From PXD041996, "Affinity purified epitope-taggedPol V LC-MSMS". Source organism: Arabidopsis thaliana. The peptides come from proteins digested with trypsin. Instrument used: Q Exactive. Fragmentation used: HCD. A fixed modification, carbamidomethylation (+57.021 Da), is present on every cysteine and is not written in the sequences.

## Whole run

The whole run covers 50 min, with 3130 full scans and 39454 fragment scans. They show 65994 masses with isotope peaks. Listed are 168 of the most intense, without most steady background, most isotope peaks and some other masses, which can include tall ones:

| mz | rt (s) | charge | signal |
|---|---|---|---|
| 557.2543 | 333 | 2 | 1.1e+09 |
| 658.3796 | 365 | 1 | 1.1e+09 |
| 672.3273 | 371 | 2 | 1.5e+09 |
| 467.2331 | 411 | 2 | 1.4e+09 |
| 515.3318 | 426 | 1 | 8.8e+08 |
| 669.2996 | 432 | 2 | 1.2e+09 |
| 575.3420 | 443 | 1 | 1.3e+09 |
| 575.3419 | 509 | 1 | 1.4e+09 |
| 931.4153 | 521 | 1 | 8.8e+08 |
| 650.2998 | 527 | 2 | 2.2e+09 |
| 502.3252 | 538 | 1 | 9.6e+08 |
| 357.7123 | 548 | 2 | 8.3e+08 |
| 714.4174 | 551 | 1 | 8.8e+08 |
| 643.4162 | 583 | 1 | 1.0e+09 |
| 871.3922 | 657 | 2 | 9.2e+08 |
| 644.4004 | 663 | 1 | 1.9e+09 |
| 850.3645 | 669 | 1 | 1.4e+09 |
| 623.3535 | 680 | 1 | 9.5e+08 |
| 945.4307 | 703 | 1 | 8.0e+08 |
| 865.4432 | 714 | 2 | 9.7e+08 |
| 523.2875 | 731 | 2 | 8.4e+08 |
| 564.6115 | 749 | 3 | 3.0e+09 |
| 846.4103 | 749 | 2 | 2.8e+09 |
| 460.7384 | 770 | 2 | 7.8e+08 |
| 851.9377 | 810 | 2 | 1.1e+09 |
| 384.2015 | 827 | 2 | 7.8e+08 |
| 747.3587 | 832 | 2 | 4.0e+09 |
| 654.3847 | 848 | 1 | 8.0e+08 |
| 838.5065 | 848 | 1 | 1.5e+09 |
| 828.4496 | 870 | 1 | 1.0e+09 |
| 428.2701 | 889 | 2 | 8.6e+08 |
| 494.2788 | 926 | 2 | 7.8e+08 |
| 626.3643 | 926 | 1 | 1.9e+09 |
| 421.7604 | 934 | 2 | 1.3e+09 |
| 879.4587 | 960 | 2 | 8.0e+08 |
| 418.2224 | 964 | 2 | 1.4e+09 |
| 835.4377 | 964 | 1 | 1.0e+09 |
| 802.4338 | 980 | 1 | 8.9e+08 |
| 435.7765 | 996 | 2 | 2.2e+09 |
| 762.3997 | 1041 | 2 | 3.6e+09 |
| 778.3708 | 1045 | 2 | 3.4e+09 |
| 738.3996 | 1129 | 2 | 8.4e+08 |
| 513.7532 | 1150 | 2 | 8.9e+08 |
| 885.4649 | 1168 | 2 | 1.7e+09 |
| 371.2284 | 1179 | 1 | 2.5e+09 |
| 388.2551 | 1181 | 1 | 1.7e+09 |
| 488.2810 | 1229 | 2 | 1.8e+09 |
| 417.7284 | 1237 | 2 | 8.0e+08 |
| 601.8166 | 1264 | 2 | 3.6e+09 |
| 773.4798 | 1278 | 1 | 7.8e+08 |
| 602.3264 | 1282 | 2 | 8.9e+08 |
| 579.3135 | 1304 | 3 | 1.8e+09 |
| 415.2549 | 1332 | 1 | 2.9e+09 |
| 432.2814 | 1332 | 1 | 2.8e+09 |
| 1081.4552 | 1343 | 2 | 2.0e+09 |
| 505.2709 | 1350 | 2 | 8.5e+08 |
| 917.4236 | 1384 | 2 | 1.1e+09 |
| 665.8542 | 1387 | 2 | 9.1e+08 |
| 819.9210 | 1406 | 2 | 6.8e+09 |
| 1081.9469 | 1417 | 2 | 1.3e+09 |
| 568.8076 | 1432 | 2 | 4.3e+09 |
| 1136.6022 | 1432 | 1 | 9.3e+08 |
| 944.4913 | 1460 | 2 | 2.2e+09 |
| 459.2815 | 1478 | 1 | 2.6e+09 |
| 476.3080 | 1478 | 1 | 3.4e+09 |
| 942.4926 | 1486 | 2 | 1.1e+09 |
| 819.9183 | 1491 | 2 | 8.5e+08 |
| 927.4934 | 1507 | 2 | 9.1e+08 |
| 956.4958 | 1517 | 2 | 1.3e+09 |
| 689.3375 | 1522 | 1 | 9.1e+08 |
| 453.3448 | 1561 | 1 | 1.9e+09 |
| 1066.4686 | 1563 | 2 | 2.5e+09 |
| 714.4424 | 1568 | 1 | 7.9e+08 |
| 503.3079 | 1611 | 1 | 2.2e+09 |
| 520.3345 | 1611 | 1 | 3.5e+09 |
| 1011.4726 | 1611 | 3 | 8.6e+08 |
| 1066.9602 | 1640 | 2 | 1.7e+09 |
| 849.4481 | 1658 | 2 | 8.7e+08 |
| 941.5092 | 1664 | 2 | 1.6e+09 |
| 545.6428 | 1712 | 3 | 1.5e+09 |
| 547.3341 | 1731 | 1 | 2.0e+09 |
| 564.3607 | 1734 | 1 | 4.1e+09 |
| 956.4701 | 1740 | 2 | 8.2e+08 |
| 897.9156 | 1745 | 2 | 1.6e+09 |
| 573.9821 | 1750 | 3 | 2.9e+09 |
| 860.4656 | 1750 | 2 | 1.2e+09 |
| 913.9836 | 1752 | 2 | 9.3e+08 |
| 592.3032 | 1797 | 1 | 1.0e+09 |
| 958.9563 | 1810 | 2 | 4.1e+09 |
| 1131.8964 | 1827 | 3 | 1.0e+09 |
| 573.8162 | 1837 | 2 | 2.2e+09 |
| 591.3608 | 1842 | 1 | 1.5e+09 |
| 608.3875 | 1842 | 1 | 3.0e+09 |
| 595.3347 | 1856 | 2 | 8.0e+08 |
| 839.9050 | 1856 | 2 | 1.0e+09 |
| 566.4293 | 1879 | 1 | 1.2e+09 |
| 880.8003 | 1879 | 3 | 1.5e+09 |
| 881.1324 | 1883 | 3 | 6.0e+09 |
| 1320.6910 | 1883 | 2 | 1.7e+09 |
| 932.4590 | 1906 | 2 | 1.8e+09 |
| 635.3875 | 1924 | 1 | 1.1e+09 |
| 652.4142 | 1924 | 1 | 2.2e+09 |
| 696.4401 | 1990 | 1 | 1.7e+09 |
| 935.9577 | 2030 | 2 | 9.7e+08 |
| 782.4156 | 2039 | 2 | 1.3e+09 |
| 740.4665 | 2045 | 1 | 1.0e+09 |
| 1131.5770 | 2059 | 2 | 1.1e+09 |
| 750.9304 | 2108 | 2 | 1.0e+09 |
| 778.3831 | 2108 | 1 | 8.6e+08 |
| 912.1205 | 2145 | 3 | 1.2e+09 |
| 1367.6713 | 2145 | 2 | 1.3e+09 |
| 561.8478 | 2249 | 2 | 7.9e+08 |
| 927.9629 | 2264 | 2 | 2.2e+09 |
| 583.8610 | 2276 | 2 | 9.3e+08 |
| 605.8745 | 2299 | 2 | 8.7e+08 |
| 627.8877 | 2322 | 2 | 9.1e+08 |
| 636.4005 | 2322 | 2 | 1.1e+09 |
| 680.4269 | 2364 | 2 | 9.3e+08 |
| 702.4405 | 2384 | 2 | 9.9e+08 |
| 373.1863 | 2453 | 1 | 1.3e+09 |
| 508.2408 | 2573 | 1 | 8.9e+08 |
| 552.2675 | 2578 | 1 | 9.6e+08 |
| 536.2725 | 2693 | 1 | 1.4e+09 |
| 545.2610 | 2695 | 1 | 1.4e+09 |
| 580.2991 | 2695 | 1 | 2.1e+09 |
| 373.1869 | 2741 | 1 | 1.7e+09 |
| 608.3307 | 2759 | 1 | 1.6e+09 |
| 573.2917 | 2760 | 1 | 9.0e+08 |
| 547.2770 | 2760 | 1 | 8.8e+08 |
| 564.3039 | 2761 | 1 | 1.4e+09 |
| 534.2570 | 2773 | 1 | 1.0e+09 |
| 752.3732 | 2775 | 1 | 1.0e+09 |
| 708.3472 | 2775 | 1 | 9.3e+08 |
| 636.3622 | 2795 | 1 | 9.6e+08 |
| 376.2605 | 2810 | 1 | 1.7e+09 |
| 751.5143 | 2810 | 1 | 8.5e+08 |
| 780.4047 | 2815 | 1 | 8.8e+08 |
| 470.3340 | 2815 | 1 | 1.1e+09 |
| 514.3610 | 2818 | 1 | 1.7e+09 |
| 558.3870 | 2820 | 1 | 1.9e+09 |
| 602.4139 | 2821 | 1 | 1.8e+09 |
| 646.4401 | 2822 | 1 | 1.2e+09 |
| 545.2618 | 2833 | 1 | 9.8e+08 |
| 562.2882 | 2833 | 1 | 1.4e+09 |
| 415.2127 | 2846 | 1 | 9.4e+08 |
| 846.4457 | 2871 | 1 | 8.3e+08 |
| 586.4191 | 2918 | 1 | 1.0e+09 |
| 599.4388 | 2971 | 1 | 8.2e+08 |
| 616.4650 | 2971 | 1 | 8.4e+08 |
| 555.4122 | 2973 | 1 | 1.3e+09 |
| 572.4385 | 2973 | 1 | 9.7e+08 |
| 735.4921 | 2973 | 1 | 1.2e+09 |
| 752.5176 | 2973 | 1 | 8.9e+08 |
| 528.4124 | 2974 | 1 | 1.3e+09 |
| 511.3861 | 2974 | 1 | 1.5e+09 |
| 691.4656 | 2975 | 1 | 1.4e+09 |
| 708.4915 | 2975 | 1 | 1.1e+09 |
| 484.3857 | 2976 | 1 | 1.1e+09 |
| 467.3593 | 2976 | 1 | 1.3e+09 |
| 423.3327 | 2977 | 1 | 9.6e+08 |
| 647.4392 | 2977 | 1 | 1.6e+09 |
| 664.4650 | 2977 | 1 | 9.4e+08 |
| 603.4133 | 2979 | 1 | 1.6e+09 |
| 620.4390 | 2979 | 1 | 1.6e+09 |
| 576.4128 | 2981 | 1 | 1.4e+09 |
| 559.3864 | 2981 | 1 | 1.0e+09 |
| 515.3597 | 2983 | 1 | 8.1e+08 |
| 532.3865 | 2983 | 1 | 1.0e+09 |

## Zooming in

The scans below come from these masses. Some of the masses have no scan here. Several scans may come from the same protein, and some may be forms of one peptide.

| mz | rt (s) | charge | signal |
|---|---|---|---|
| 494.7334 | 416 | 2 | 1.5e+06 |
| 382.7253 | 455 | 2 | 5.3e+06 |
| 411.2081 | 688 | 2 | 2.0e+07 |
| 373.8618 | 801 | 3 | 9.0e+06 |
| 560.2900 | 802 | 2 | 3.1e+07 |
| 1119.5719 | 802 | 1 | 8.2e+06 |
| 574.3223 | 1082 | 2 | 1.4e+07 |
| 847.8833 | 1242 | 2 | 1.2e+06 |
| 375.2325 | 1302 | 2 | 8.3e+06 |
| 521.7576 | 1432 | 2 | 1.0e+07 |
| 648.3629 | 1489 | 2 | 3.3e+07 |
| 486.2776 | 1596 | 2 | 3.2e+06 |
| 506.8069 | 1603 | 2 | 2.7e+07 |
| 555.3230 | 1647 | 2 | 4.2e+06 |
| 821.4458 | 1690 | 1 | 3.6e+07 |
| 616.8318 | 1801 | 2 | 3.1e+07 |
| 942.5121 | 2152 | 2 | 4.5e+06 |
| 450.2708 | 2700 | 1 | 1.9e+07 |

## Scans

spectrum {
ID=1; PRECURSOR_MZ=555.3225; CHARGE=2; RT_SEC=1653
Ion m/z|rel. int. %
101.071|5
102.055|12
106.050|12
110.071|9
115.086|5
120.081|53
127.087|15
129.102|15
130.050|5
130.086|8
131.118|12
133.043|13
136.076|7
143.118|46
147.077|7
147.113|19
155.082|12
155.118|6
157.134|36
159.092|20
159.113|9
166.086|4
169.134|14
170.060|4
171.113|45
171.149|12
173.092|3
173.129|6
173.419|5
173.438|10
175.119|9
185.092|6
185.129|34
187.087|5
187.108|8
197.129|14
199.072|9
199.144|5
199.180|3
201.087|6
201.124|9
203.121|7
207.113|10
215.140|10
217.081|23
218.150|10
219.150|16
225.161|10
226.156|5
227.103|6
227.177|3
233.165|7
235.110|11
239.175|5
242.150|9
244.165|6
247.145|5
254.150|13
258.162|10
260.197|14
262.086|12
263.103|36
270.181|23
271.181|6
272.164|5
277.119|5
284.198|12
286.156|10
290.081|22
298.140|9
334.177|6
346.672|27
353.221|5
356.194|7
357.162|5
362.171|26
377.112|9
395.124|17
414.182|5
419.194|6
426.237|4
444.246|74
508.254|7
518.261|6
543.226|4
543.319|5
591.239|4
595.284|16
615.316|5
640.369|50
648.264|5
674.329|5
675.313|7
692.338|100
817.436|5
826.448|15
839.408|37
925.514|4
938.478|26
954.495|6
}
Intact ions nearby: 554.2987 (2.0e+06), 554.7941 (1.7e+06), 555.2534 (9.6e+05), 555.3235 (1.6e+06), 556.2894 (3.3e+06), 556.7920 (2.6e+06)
Rank 1: AIVWPVPEAK
Match probability: 0.99
Source protein: hypothetical protein (At4g33520, A0A178V4T2)
Fragment ions: 147.113: y1 +K, 218.150: y2 +A, 444.246: y4 +PE, 543.319: y5 +V, 272.164: y5++, 640.369: y6 +P, 826.448: y7 +W, 925.514: y8 +V, 185.129: b2 +AI, 284.198: b3 +V, 129.102: y1-H2O, 130.086: y1-NH3, 201.124: y2-NH3, 426.237: y4-H2O, 157.134: a2, 298.140: internal PEA, 102.055: immonium E, 159.092: immonium W

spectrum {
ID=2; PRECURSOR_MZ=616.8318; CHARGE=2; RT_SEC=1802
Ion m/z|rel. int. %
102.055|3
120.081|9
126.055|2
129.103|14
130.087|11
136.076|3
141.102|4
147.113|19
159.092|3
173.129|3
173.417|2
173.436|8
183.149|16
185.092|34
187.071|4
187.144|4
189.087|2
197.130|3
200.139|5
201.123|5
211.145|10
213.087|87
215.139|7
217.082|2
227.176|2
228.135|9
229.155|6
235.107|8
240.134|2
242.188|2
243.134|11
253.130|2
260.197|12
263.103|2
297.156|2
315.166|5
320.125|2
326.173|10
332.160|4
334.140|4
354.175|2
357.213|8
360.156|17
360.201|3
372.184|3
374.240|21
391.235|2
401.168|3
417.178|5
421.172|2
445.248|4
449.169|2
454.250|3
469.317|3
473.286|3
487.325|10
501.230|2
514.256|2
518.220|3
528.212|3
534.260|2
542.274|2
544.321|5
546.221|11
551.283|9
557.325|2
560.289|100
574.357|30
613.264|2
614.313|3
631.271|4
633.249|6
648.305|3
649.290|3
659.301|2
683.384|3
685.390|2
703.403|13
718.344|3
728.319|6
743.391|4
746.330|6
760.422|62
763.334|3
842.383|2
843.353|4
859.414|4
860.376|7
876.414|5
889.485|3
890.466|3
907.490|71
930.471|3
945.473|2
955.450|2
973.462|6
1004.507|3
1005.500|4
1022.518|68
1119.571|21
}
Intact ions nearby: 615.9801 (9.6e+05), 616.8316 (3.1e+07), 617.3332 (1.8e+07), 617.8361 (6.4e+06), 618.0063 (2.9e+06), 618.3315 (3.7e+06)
Rank 1: IPDFGESLNLK
Match probability: 0.99
Source protein: Leucine-rich repeat-containing N-terminal plant-type domain-containing protein (C24_LOCUS22965, A0A5S9Y7G5)
Fragment ions: 147.113: y1 +K, 260.197: y2 +L, 374.240: y3 +N, 487.325: y4 +L, 574.357: y5 +S, 703.403: y6 +E, 760.422: y7 +G, 907.490: y8 +F, 454.250: y8++, 1022.518: y9 +D, 1119.571: y10 +P, 560.289: y10++, 211.145: b2 +IP, 326.173: b3 +D, 659.301: b6 +FGE, 746.330: b7 +S, 859.414: b8 +L, 973.462: b9 +N, 129.103: y1-H2O, 130.087: y1-NH3, 242.188: y2-H2O, 357.213: y3-NH3, 469.317: y4-H2O, 557.325: y5-NH3, 685.390: y6-H2O, 743.391: y7-NH3, 889.485: y8-H2O, 890.466: y8-NH3, 445.248: y8-H2O++, 1004.507: y9-H2O, 551.283: y10-H2O++, 728.319: b7-H2O, 955.450: b9-H2O, 183.149: a2, 718.344: a7, 945.473: a9, 173.129: internal SL-CO, 185.092: internal PD-CO, 187.071: internal GE, 189.087: internal ES-CO, 200.139: internal LN-CO, 201.123: internal SL, 213.087: internal PD, 217.082: internal ES, 228.135: internal LN, 235.107: internal DF-CO, 263.103: internal DF, 297.156: internal SLN-H2O, 315.166: internal SLN, 320.125: internal DFG, 334.140: internal FGE, 360.156: internal PDF, 417.178: internal PDFG, 421.172: internal FGES, 449.169: internal DFGE, 546.221: internal PDFGE, 633.249: internal PDFGES, 102.055: immonium E, 120.081: immonium F

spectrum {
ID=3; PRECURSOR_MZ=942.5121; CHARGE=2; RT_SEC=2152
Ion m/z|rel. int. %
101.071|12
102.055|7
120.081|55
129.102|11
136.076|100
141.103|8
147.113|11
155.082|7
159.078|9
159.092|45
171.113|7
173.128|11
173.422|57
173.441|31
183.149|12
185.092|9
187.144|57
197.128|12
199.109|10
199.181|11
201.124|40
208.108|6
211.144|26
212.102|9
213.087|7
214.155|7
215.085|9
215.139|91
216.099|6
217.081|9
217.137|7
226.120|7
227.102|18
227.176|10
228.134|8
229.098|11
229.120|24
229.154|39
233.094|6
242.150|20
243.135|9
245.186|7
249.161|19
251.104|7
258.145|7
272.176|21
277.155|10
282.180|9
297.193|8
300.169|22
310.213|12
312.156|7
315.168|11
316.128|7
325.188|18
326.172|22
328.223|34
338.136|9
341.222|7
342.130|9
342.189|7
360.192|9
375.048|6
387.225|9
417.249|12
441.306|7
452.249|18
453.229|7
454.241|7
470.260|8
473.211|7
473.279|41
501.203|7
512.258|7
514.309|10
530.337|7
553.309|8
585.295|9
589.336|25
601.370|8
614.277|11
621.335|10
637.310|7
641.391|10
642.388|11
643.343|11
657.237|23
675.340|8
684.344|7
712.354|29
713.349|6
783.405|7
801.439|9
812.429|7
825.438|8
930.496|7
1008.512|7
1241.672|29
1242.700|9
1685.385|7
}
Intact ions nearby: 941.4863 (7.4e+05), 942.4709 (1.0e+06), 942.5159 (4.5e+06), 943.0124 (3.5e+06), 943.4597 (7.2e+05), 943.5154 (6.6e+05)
Rank 1: TLLWEPTLEAEALAAQK
Match probability: 0.99
Source protein: Glutamine synthetase, chloroplastic/mitochondrial (GLN2, Q43127)
Fragment ions: 147.113: y1 +K, 417.249: y4 +AAQ, 530.337: y5 +L, 601.370: y6 +A, 801.439: y8 +AE, 930.496: y9 +E, 1241.672: y12 +PTL, 621.335: y12++, 215.139: b2 +TL, 328.223: b3 +L, 514.309: b4 +W, 643.343: b5 +E, 129.102: y1-H2O, 258.145: y2-NH3, 197.128: b2-H2O, 310.213: b3-H2O, 187.144: a2, 101.071: immonium Q, 102.055: immonium E, 159.092: immonium W

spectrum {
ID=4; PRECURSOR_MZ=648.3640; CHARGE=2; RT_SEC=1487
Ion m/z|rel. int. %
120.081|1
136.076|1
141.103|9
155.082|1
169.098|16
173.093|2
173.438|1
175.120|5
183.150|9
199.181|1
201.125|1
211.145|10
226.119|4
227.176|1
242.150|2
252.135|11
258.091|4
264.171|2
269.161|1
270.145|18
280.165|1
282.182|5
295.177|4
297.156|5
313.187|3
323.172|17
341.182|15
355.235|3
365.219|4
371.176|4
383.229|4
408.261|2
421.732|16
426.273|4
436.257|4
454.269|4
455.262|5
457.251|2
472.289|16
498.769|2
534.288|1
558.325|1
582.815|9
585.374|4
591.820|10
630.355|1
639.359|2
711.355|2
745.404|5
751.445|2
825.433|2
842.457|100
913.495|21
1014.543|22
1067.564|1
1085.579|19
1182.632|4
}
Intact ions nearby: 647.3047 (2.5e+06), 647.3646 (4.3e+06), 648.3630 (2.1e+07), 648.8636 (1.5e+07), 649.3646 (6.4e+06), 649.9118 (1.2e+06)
Rank 1: IPATAPCIPSIR
Match probability: 0.99
Source protein: Transaldolase (AN1_LOCUS22108, A0A654G0W2)
Fragment ions: 175.120: y1 +R, 472.289: y4 +PSI, 585.374: y5 +I, 745.404: y6 +C, 842.457: y7 +P, 421.732: y7++, 913.495: y8 +A, 457.251: y8++, 1014.543: y9 +T, 1085.579: y10 +A, 1182.632: y11 +P, 591.820: y11++, 211.145: b2 +IP, 282.182: b3 +A, 383.229: b4 +T, 454.269: b5 +A, 711.355: b7 +PC, 455.262: y4-NH3, 825.433: y7-NH3, 498.769: y9-H2O++, 1067.564: y10-H2O, 534.288: y10-H2O++, 582.815: y11-H2O++, 264.171: b3-H2O, 365.219: b4-H2O, 436.257: b5-H2O, 183.150: a2, 355.235: a4, 426.273: a5, 639.359: parent-H2O++, 141.103: internal PA-CO, 155.082: internal AT-H2O, 169.098: internal PA, 173.093: internal AT, 201.125: internal SI, 252.135: internal PAT-H2O, 258.091: internal PC, 270.145: internal PAT, 341.182: internal PATA, 371.176: internal PCI

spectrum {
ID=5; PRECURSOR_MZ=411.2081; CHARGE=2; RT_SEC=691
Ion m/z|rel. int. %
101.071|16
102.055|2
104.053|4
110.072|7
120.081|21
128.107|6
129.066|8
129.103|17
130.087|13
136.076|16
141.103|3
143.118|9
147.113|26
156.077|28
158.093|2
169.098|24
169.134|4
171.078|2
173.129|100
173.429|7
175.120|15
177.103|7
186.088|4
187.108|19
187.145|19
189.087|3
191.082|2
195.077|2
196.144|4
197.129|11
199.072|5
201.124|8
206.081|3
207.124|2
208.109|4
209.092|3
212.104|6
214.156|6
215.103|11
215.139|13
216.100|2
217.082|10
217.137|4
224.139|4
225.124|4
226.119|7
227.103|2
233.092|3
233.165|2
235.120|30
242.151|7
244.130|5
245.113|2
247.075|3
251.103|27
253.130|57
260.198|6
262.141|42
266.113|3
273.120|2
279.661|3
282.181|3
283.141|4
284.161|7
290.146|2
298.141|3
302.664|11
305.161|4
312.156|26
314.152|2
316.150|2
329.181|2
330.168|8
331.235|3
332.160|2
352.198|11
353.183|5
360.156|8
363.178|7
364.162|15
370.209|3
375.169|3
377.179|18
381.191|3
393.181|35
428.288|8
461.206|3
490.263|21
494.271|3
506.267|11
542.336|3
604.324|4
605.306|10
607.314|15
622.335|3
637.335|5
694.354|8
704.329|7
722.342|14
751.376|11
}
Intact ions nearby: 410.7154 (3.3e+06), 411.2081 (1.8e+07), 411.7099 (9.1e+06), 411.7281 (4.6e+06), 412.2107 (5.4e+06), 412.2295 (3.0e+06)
Rank 1: VDTLMDK
Match probability: 0.99
Source protein: Transaldolase (AN1_LOCUS22108, A0A654G0W2)
Fragment ions: 147.113: y1 +K, 262.141: y2 +D, 393.181: y3 +M, 506.267: y4 +L, 607.314: y5 +T, 722.342: y6 +D, 215.103: b2 +VD, 316.150: b3 +T, 129.103: y1-H2O, 130.087: y1-NH3, 244.130: y2-H2O, 245.113: y2-NH3, 375.169: y3-H2O, 704.329: y6-H2O, 298.141: b3-H2O, 187.108: a2, 312.156: internal DTL-H2O, 330.168: internal DTL, 461.206: internal DTLM, 104.053: immonium M

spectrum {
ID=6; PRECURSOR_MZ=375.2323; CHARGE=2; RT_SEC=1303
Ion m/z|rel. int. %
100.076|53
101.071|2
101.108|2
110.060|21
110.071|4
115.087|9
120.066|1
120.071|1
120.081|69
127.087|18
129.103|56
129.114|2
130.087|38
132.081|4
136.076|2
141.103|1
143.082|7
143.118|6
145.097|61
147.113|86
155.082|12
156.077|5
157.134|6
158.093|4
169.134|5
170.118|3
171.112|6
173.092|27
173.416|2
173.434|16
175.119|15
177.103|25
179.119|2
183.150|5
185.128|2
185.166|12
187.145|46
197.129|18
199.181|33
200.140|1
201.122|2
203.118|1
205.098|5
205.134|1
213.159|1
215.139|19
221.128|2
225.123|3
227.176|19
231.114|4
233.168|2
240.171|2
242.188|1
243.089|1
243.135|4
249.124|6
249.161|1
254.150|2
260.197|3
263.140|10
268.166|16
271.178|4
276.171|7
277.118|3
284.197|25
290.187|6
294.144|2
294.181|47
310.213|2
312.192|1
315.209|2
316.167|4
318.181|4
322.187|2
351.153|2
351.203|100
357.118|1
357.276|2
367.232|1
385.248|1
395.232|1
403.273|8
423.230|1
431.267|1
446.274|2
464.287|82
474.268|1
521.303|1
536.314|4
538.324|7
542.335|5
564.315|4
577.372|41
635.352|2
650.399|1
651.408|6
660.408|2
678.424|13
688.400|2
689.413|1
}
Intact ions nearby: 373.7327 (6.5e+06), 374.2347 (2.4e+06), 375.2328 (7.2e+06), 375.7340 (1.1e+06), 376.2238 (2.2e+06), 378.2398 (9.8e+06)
Rank 1: ATLLGFK
Match probability: 0.99
Source protein: Leucine-rich repeat-containing N-terminal plant-type domain-containing protein (C24_LOCUS22965, A0A5S9Y7G5)
Fragment ions: 147.113: y1 +K, 294.181: y2 +F, 351.203: y3 +G, 464.287: y4 +L, 577.372: y5 +L, 678.424: y6 +T, 173.092: b2 +AT, 129.103: y1-H2O, 130.087: y1-NH3, 276.171: y2-H2O, 446.274: y4-H2O, 660.408: y6-H2O, 155.082: b2-H2O, 268.166: b3-H2O, 145.097: a2, 143.118: internal LG-CO, 171.112: internal LG, 177.103: internal GF-CO, 187.145: internal TL-CO, 197.129: internal TL-H2O, 199.181: internal LL-CO, 205.098: internal GF, 215.139: internal TL, 227.176: internal LL, 284.197: internal LLG, 318.181: internal LGF, 385.248: internal TLLG, 431.267: internal LLGF, 101.108: immonium K, 120.081: immonium F

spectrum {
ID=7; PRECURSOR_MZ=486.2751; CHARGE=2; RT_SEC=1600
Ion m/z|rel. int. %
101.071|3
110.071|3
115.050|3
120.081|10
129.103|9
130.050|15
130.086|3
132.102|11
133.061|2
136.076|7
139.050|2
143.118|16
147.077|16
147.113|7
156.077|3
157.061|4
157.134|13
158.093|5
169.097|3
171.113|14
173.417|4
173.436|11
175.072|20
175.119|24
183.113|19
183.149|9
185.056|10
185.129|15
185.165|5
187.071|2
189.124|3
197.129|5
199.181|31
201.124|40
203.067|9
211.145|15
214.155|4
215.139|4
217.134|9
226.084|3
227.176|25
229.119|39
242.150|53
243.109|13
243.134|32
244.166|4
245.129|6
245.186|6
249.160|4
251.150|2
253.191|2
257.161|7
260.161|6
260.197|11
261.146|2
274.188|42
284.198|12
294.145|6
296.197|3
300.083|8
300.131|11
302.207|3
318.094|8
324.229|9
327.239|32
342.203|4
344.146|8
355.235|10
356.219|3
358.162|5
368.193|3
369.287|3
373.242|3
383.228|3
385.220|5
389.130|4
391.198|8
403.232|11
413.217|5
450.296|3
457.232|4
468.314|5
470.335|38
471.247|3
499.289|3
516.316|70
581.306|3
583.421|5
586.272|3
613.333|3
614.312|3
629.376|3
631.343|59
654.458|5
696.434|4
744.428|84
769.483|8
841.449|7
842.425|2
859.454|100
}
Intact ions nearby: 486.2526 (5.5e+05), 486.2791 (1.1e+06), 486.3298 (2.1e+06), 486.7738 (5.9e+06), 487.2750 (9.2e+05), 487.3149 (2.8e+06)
Rank 1: DSDAIPLLK
Match probability: 0.90
Source protein: Structural maintenance of chromosomes protein 3 (SMC3, Q56YN8)
Fragment ions: 147.113: y1 +K, 260.197: y2 +L, 470.335: y4 +PL, 583.421: y5 +I, 654.458: y6 +A, 769.483: y7 +D, 203.067: b2 +DS, 318.094: b3 +D, 389.130: b4 +A, 129.103: y1-H2O, 130.086: y1-NH3, 185.056: b2-H2O, 300.083: b3-H2O, 175.072: a2

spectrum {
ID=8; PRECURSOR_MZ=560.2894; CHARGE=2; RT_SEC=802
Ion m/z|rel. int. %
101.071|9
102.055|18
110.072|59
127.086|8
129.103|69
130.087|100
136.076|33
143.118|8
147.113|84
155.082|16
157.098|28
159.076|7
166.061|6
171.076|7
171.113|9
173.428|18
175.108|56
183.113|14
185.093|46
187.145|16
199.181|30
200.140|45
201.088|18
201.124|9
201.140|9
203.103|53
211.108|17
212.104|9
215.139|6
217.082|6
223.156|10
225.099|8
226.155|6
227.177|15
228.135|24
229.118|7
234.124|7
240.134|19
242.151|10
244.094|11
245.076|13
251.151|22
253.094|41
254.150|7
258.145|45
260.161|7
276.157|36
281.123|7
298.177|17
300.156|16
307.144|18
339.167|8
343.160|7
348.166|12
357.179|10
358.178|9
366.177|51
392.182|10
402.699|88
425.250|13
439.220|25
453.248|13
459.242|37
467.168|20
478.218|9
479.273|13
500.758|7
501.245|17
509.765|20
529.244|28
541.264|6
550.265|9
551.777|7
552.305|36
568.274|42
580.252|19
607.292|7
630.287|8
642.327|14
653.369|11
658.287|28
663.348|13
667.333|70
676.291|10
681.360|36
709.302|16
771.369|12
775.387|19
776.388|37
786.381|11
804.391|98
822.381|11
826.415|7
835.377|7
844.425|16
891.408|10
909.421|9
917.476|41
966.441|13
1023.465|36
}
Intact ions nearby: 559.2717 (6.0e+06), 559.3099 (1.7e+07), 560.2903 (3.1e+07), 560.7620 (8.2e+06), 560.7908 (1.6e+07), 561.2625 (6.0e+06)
Rank 1: TTLHDLYEK
Match probability: 0.99
Source protein: Transaldolase (AN1_LOCUS22108, A0A654G0W2)
Fragment ions: 147.113: y1 +K, 276.157: y2 +E, 439.220: y3 +Y, 552.305: y4 +L, 667.333: y5 +D, 804.391: y6 +H, 402.699: y6++, 917.476: y7 +L, 459.242: y7++, 509.765: y8++ +T, 203.103: b2 +TT, 453.248: b4 +LH, 568.274: b5 +D, 681.360: b6 +L, 844.425: b7 +Y, 129.103: y1-H2O, 130.087: y1-NH3, 258.145: y2-H2O, 786.381: y6-H2O, 500.758: y8-H2O++, 185.093: b2-H2O, 298.177: b3-H2O, 550.265: b5-H2O, 663.348: b6-H2O, 826.415: b7-H2O, 175.108: a2, 425.250: a4, 653.369: a6, 551.777: parent-NH3++, 187.145: internal TL-CO, 201.124: internal DL-CO, 215.139: internal TL, 223.156: internal LH-CO, 225.099: internal HD-CO, 229.118: internal DL, 251.151: internal LH, 253.094: internal HD, 366.177: internal LHD, 392.182: internal DLY, 529.244: internal HDLY, 102.055: immonium E, 110.072: immonium H, 136.076: immonium Y

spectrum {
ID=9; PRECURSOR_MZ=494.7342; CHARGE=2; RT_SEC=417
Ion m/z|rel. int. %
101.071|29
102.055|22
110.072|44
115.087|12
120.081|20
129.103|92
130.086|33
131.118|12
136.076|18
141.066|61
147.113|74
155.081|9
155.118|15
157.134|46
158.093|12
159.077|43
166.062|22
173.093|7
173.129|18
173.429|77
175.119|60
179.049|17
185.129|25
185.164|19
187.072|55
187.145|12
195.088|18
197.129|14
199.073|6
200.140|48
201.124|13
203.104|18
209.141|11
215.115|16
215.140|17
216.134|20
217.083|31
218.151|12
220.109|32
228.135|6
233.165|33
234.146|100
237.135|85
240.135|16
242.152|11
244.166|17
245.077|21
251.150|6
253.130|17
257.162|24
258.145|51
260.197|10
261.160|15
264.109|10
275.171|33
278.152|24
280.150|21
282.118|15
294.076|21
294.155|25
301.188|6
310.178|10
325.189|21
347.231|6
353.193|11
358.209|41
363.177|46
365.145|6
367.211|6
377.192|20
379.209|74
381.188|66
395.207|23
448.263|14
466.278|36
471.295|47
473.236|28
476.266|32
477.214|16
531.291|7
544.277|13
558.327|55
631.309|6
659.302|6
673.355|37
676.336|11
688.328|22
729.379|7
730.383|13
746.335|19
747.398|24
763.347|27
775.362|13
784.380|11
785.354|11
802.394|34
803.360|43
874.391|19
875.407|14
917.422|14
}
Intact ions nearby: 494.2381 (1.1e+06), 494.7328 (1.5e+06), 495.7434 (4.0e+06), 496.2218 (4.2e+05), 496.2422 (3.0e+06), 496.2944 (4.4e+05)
Rank 1: ADEDSPVQK
Match probability: 0.99
Source protein: Probable mediator of RNA polymerase II transcription subunit 26c (MED26C, F4KFC7)
Fragment ions: 147.113: y1 +K, 275.171: y2 +Q, 471.295: y4 +PV, 558.327: y5 +S, 673.355: y6 +D, 802.394: y7 +E, 917.422: y8 +D, 187.072: b2 +AD, 129.103: y1-H2O, 130.086: y1-NH3, 257.162: y2-H2O, 258.145: y2-NH3, 784.380: y7-H2O, 159.077: a2, 101.071: immonium Q, 102.055: immonium E

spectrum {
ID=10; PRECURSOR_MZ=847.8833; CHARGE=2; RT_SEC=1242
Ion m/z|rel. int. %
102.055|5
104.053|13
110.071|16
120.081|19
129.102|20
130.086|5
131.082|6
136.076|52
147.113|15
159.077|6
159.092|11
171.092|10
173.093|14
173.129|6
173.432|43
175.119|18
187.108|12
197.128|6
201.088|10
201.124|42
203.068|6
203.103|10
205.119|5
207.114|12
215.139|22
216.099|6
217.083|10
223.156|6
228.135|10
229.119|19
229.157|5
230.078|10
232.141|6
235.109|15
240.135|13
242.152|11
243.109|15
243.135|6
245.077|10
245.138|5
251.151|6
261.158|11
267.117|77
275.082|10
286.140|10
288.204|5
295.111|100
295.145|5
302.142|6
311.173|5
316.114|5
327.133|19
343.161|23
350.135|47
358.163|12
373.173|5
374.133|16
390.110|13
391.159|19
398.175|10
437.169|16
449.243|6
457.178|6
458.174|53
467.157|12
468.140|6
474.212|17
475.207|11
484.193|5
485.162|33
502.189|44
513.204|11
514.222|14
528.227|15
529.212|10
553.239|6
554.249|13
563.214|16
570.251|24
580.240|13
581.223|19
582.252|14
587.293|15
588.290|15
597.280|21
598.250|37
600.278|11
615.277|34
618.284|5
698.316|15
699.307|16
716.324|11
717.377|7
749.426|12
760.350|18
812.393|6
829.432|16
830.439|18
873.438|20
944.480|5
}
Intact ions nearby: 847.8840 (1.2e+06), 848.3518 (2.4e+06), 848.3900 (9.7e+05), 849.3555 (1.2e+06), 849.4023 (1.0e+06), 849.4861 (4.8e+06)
Rank 1: NCDFGGGGNVTEAAIGR
Match probability: 0.90
Source protein: Probable mediator of RNA polymerase II transcription subunit 26c (MED26C, F4KFC7)
Fragment ions: 175.119: y1 +R, 232.141: y2 +G, 275.082: b2 +NC, 390.110: b3 +D, 102.055: immonium E, 120.081: immonium F

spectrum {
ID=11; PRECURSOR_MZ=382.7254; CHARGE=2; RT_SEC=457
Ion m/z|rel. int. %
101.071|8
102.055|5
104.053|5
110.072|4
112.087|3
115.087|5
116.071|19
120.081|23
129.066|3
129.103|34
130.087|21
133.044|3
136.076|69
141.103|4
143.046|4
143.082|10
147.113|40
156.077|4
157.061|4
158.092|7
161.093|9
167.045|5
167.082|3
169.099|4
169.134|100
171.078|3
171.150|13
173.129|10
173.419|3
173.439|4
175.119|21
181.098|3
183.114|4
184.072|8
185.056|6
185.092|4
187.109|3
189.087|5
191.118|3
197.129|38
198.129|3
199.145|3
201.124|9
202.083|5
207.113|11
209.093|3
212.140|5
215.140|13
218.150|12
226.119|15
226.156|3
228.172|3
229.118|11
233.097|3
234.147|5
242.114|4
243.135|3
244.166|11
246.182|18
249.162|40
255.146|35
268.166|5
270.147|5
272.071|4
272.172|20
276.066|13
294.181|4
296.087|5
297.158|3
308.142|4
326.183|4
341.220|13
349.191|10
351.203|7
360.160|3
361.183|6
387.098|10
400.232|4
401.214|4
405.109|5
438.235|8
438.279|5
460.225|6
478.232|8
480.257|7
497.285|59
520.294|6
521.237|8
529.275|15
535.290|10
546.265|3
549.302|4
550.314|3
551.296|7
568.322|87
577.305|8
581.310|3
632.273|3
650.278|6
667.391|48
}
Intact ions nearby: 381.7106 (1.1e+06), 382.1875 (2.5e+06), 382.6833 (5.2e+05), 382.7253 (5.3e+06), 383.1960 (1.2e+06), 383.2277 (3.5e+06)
Rank 1: PVAPQPR
Match probability: 0.99
Source protein: Probable mediator of RNA polymerase II transcription subunit 26c (MED26C, F4KFC7)
Fragment ions: 175.119: y1 +R, 272.172: y2 +P, 400.232: y3 +Q, 497.285: y4 +P, 568.322: y5 +A, 667.391: y6 +V, 197.129: b2 +PV, 268.166: b3 +A, 158.092: y1-NH3, 255.146: y2-NH3, 480.257: y4-NH3, 551.296: y5-NH3, 169.134: a2, 297.158: internal APQ, 101.071: immonium Q, 112.087: immonium R-NH3

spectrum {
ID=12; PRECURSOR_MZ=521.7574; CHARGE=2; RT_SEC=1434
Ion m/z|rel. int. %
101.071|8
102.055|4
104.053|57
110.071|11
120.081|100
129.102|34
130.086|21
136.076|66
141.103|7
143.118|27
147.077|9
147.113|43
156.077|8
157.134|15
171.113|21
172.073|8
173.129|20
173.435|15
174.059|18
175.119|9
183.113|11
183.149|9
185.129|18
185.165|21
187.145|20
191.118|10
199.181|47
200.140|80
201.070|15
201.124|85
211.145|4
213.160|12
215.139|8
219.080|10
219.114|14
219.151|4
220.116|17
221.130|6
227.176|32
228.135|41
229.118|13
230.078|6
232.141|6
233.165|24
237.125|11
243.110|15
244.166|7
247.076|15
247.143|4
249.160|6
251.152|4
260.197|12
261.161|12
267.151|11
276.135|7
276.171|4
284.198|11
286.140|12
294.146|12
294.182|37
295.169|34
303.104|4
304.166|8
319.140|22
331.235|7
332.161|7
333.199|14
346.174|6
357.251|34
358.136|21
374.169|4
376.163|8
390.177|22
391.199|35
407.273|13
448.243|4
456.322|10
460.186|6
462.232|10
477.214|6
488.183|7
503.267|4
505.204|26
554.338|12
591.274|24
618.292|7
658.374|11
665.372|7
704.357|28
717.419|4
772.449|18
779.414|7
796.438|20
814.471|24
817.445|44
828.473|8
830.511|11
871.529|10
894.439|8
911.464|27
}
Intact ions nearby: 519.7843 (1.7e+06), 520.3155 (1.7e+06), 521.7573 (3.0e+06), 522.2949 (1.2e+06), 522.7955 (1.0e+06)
Rank 1: MDNQFIFK
Match probability: 0.99
Source protein: NADH dehydrogenase [ubiquinone] iron-sulfur protein 3 (NAD9, Q95748)
Fragment ions: 147.113: y1 +K, 294.182: y2 +F, 554.338: y4 +FI, 796.438: y6 +NQ, 911.464: y7 +D, 247.076: b2 +MD, 129.102: y1-H2O, 130.086: y1-NH3, 276.171: y2-H2O, 665.372: y5-NH3, 779.414: y6-NH3, 894.439: y7-NH3, 219.080: a2, 358.136: internal DNQ, 390.177: internal NQF, 505.204: internal DNQF, 101.071: immonium Q, 104.053: immonium M, 120.081: immonium F

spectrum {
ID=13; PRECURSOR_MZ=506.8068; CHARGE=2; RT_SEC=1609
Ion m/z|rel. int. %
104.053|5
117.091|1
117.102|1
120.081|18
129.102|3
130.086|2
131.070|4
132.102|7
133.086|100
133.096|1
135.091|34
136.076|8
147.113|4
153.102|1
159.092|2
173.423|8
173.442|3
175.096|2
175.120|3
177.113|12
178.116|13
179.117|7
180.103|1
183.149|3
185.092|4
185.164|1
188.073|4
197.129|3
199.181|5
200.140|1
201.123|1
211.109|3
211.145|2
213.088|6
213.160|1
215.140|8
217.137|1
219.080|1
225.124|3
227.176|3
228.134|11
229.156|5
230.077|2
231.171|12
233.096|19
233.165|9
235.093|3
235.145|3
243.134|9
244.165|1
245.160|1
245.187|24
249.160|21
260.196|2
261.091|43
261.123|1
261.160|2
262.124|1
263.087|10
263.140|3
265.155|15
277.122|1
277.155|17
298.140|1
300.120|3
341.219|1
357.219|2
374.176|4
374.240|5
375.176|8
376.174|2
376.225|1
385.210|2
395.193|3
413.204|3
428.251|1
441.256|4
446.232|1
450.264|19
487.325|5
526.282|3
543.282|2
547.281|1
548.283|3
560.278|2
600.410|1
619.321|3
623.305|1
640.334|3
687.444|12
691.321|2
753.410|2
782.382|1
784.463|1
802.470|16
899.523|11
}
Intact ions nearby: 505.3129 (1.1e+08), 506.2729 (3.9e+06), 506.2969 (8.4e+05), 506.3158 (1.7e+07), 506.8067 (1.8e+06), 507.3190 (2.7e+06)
Rank 1: IPDSLLNIK
Match probability: 0.80
Next best: LPDSLINLK, probability 0.20
Source protein: Leucine-rich repeat-containing N-terminal plant-type domain-containing protein (C24_LOCUS22965, A0A5S9Y7G5)
Fragment ions (top candidate): 147.113: y1 +K, 260.196: y2 +I, 374.240: y3 +N, 487.325: y4 +L, 244.165: y4++, 600.410: y5 +L, 687.444: y6 +S, 802.470: y7 +D, 899.523: y8 +P, 450.264: y8++, 211.145: b2 +IP, 413.204: b4 +DS, 753.410: b7 +LLN, 129.102: y1-H2O, 130.086: y1-NH3, 784.463: y7-H2O, 441.256: y8-H2O++, 395.193: b4-H2O, 183.149: a2, 385.210: a4

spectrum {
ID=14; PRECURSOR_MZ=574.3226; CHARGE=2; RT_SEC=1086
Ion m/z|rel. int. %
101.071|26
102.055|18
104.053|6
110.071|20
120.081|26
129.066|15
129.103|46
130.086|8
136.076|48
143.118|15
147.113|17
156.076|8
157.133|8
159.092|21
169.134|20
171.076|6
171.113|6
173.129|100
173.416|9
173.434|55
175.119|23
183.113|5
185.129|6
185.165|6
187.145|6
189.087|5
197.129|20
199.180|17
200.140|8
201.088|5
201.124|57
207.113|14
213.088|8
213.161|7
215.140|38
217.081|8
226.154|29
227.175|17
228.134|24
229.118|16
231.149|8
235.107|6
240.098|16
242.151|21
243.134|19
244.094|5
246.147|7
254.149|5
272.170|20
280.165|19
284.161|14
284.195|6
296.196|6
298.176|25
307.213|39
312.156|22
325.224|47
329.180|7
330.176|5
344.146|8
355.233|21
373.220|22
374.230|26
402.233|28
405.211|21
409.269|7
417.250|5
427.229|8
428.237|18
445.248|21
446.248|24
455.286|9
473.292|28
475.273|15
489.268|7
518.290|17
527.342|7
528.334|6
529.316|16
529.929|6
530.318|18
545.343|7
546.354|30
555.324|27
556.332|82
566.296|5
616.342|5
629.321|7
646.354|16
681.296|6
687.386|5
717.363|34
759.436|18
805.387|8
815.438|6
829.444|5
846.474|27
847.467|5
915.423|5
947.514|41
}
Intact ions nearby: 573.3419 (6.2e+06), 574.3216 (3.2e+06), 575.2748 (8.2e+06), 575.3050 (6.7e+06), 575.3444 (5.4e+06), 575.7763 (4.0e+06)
Rank 1: SLTSLQLSGNK
Match probability: 0.99
Source protein: Leucine-rich repeat-containing N-terminal plant-type domain-containing protein (C24_LOCUS22965, A0A5S9Y7G5)
Fragment ions: 147.113: y1 +K, 405.211: y4 +SGN, 518.290: y5 +L, 646.354: y6 +Q, 759.436: y7 +L, 846.474: y8 +S, 947.514: y9 +T, 201.124: b2 +SL, 129.103: y1-H2O, 130.086: y1-NH3, 629.321: y6-NH3, 829.444: y8-NH3, 183.113: b2-H2O, 284.161: b3-H2O, 173.129: a2, 101.071: immonium Q

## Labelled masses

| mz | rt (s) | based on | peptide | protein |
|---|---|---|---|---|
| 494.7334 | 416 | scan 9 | ADEDSPVQK | MED26C |
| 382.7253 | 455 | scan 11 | PVAPQPR | MED26C |
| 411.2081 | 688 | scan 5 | VDTLMDK | Transaldolase (A0A654G0W2) |
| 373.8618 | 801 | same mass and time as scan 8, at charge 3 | TTLHDLYEK | Transaldolase (A0A654G0W2) |
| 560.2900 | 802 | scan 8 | TTLHDLYEK | Transaldolase (A0A654G0W2) |
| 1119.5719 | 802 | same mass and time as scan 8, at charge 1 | TTLHDLYEK | Transaldolase (A0A654G0W2) |
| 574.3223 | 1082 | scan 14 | SLTSLQLSGNK | Leucine-rich repeat-containing N-terminal plant-type domain-containing protein (A0A5S9Y7G5) |
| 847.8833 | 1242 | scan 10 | NCDFGGGGNVTEAAIGR | MED26C |
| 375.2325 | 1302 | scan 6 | ATLLGFK | Leucine-rich repeat-containing N-terminal plant-type domain-containing protein (A0A5S9Y7G5) |
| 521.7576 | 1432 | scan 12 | MDNQFIFK | NAD9 |
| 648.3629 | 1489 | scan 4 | IPATAPCIPSIR | Transaldolase (A0A654G0W2) |
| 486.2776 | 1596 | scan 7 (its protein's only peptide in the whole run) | DSDAIPLLK | SMC3 (rests on one peptide) |
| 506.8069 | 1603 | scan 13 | IPDSLLNIK (I or L uncertain) | Leucine-rich repeat-containing N-terminal plant-type domain-containing protein (A0A5S9Y7G5) |
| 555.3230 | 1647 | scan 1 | AIVWPVPEAK | hypothetical protein (A0A178V4T2) |
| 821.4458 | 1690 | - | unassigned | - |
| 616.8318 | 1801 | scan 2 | IPDFGESLNLK | Leucine-rich repeat-containing N-terminal plant-type domain-containing protein (A0A5S9Y7G5) |
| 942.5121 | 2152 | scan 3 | TLLWEPTLEAEALAAQK | GLN2 |
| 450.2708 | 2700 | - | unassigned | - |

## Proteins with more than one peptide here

- Scans 2, 6, 13 and 14: 4 peptides of Leucine-rich repeat-containing N-terminal plant-type domain-containing protein (C24_LOCUS22965, A0A5S9Y7G5). These scans cover residues 37-43, 277-287, 461-471 and 532-540 of its 589 residues.
- Scans 4, 5 and 8: 3 peptides of Transaldolase (AN1_LOCUS22108, A0A654G0W2). These scans cover residues 75-83, 210-221 and 274-280 of its 438 residues.
- Scans 9, 10 and 11: 3 peptides of Probable mediator of RNA polymerase II transcription subunit 26c (MED26C, F4KFC7). These scans cover residues 58-74, 215-223 and 264-270 of its 353 residues.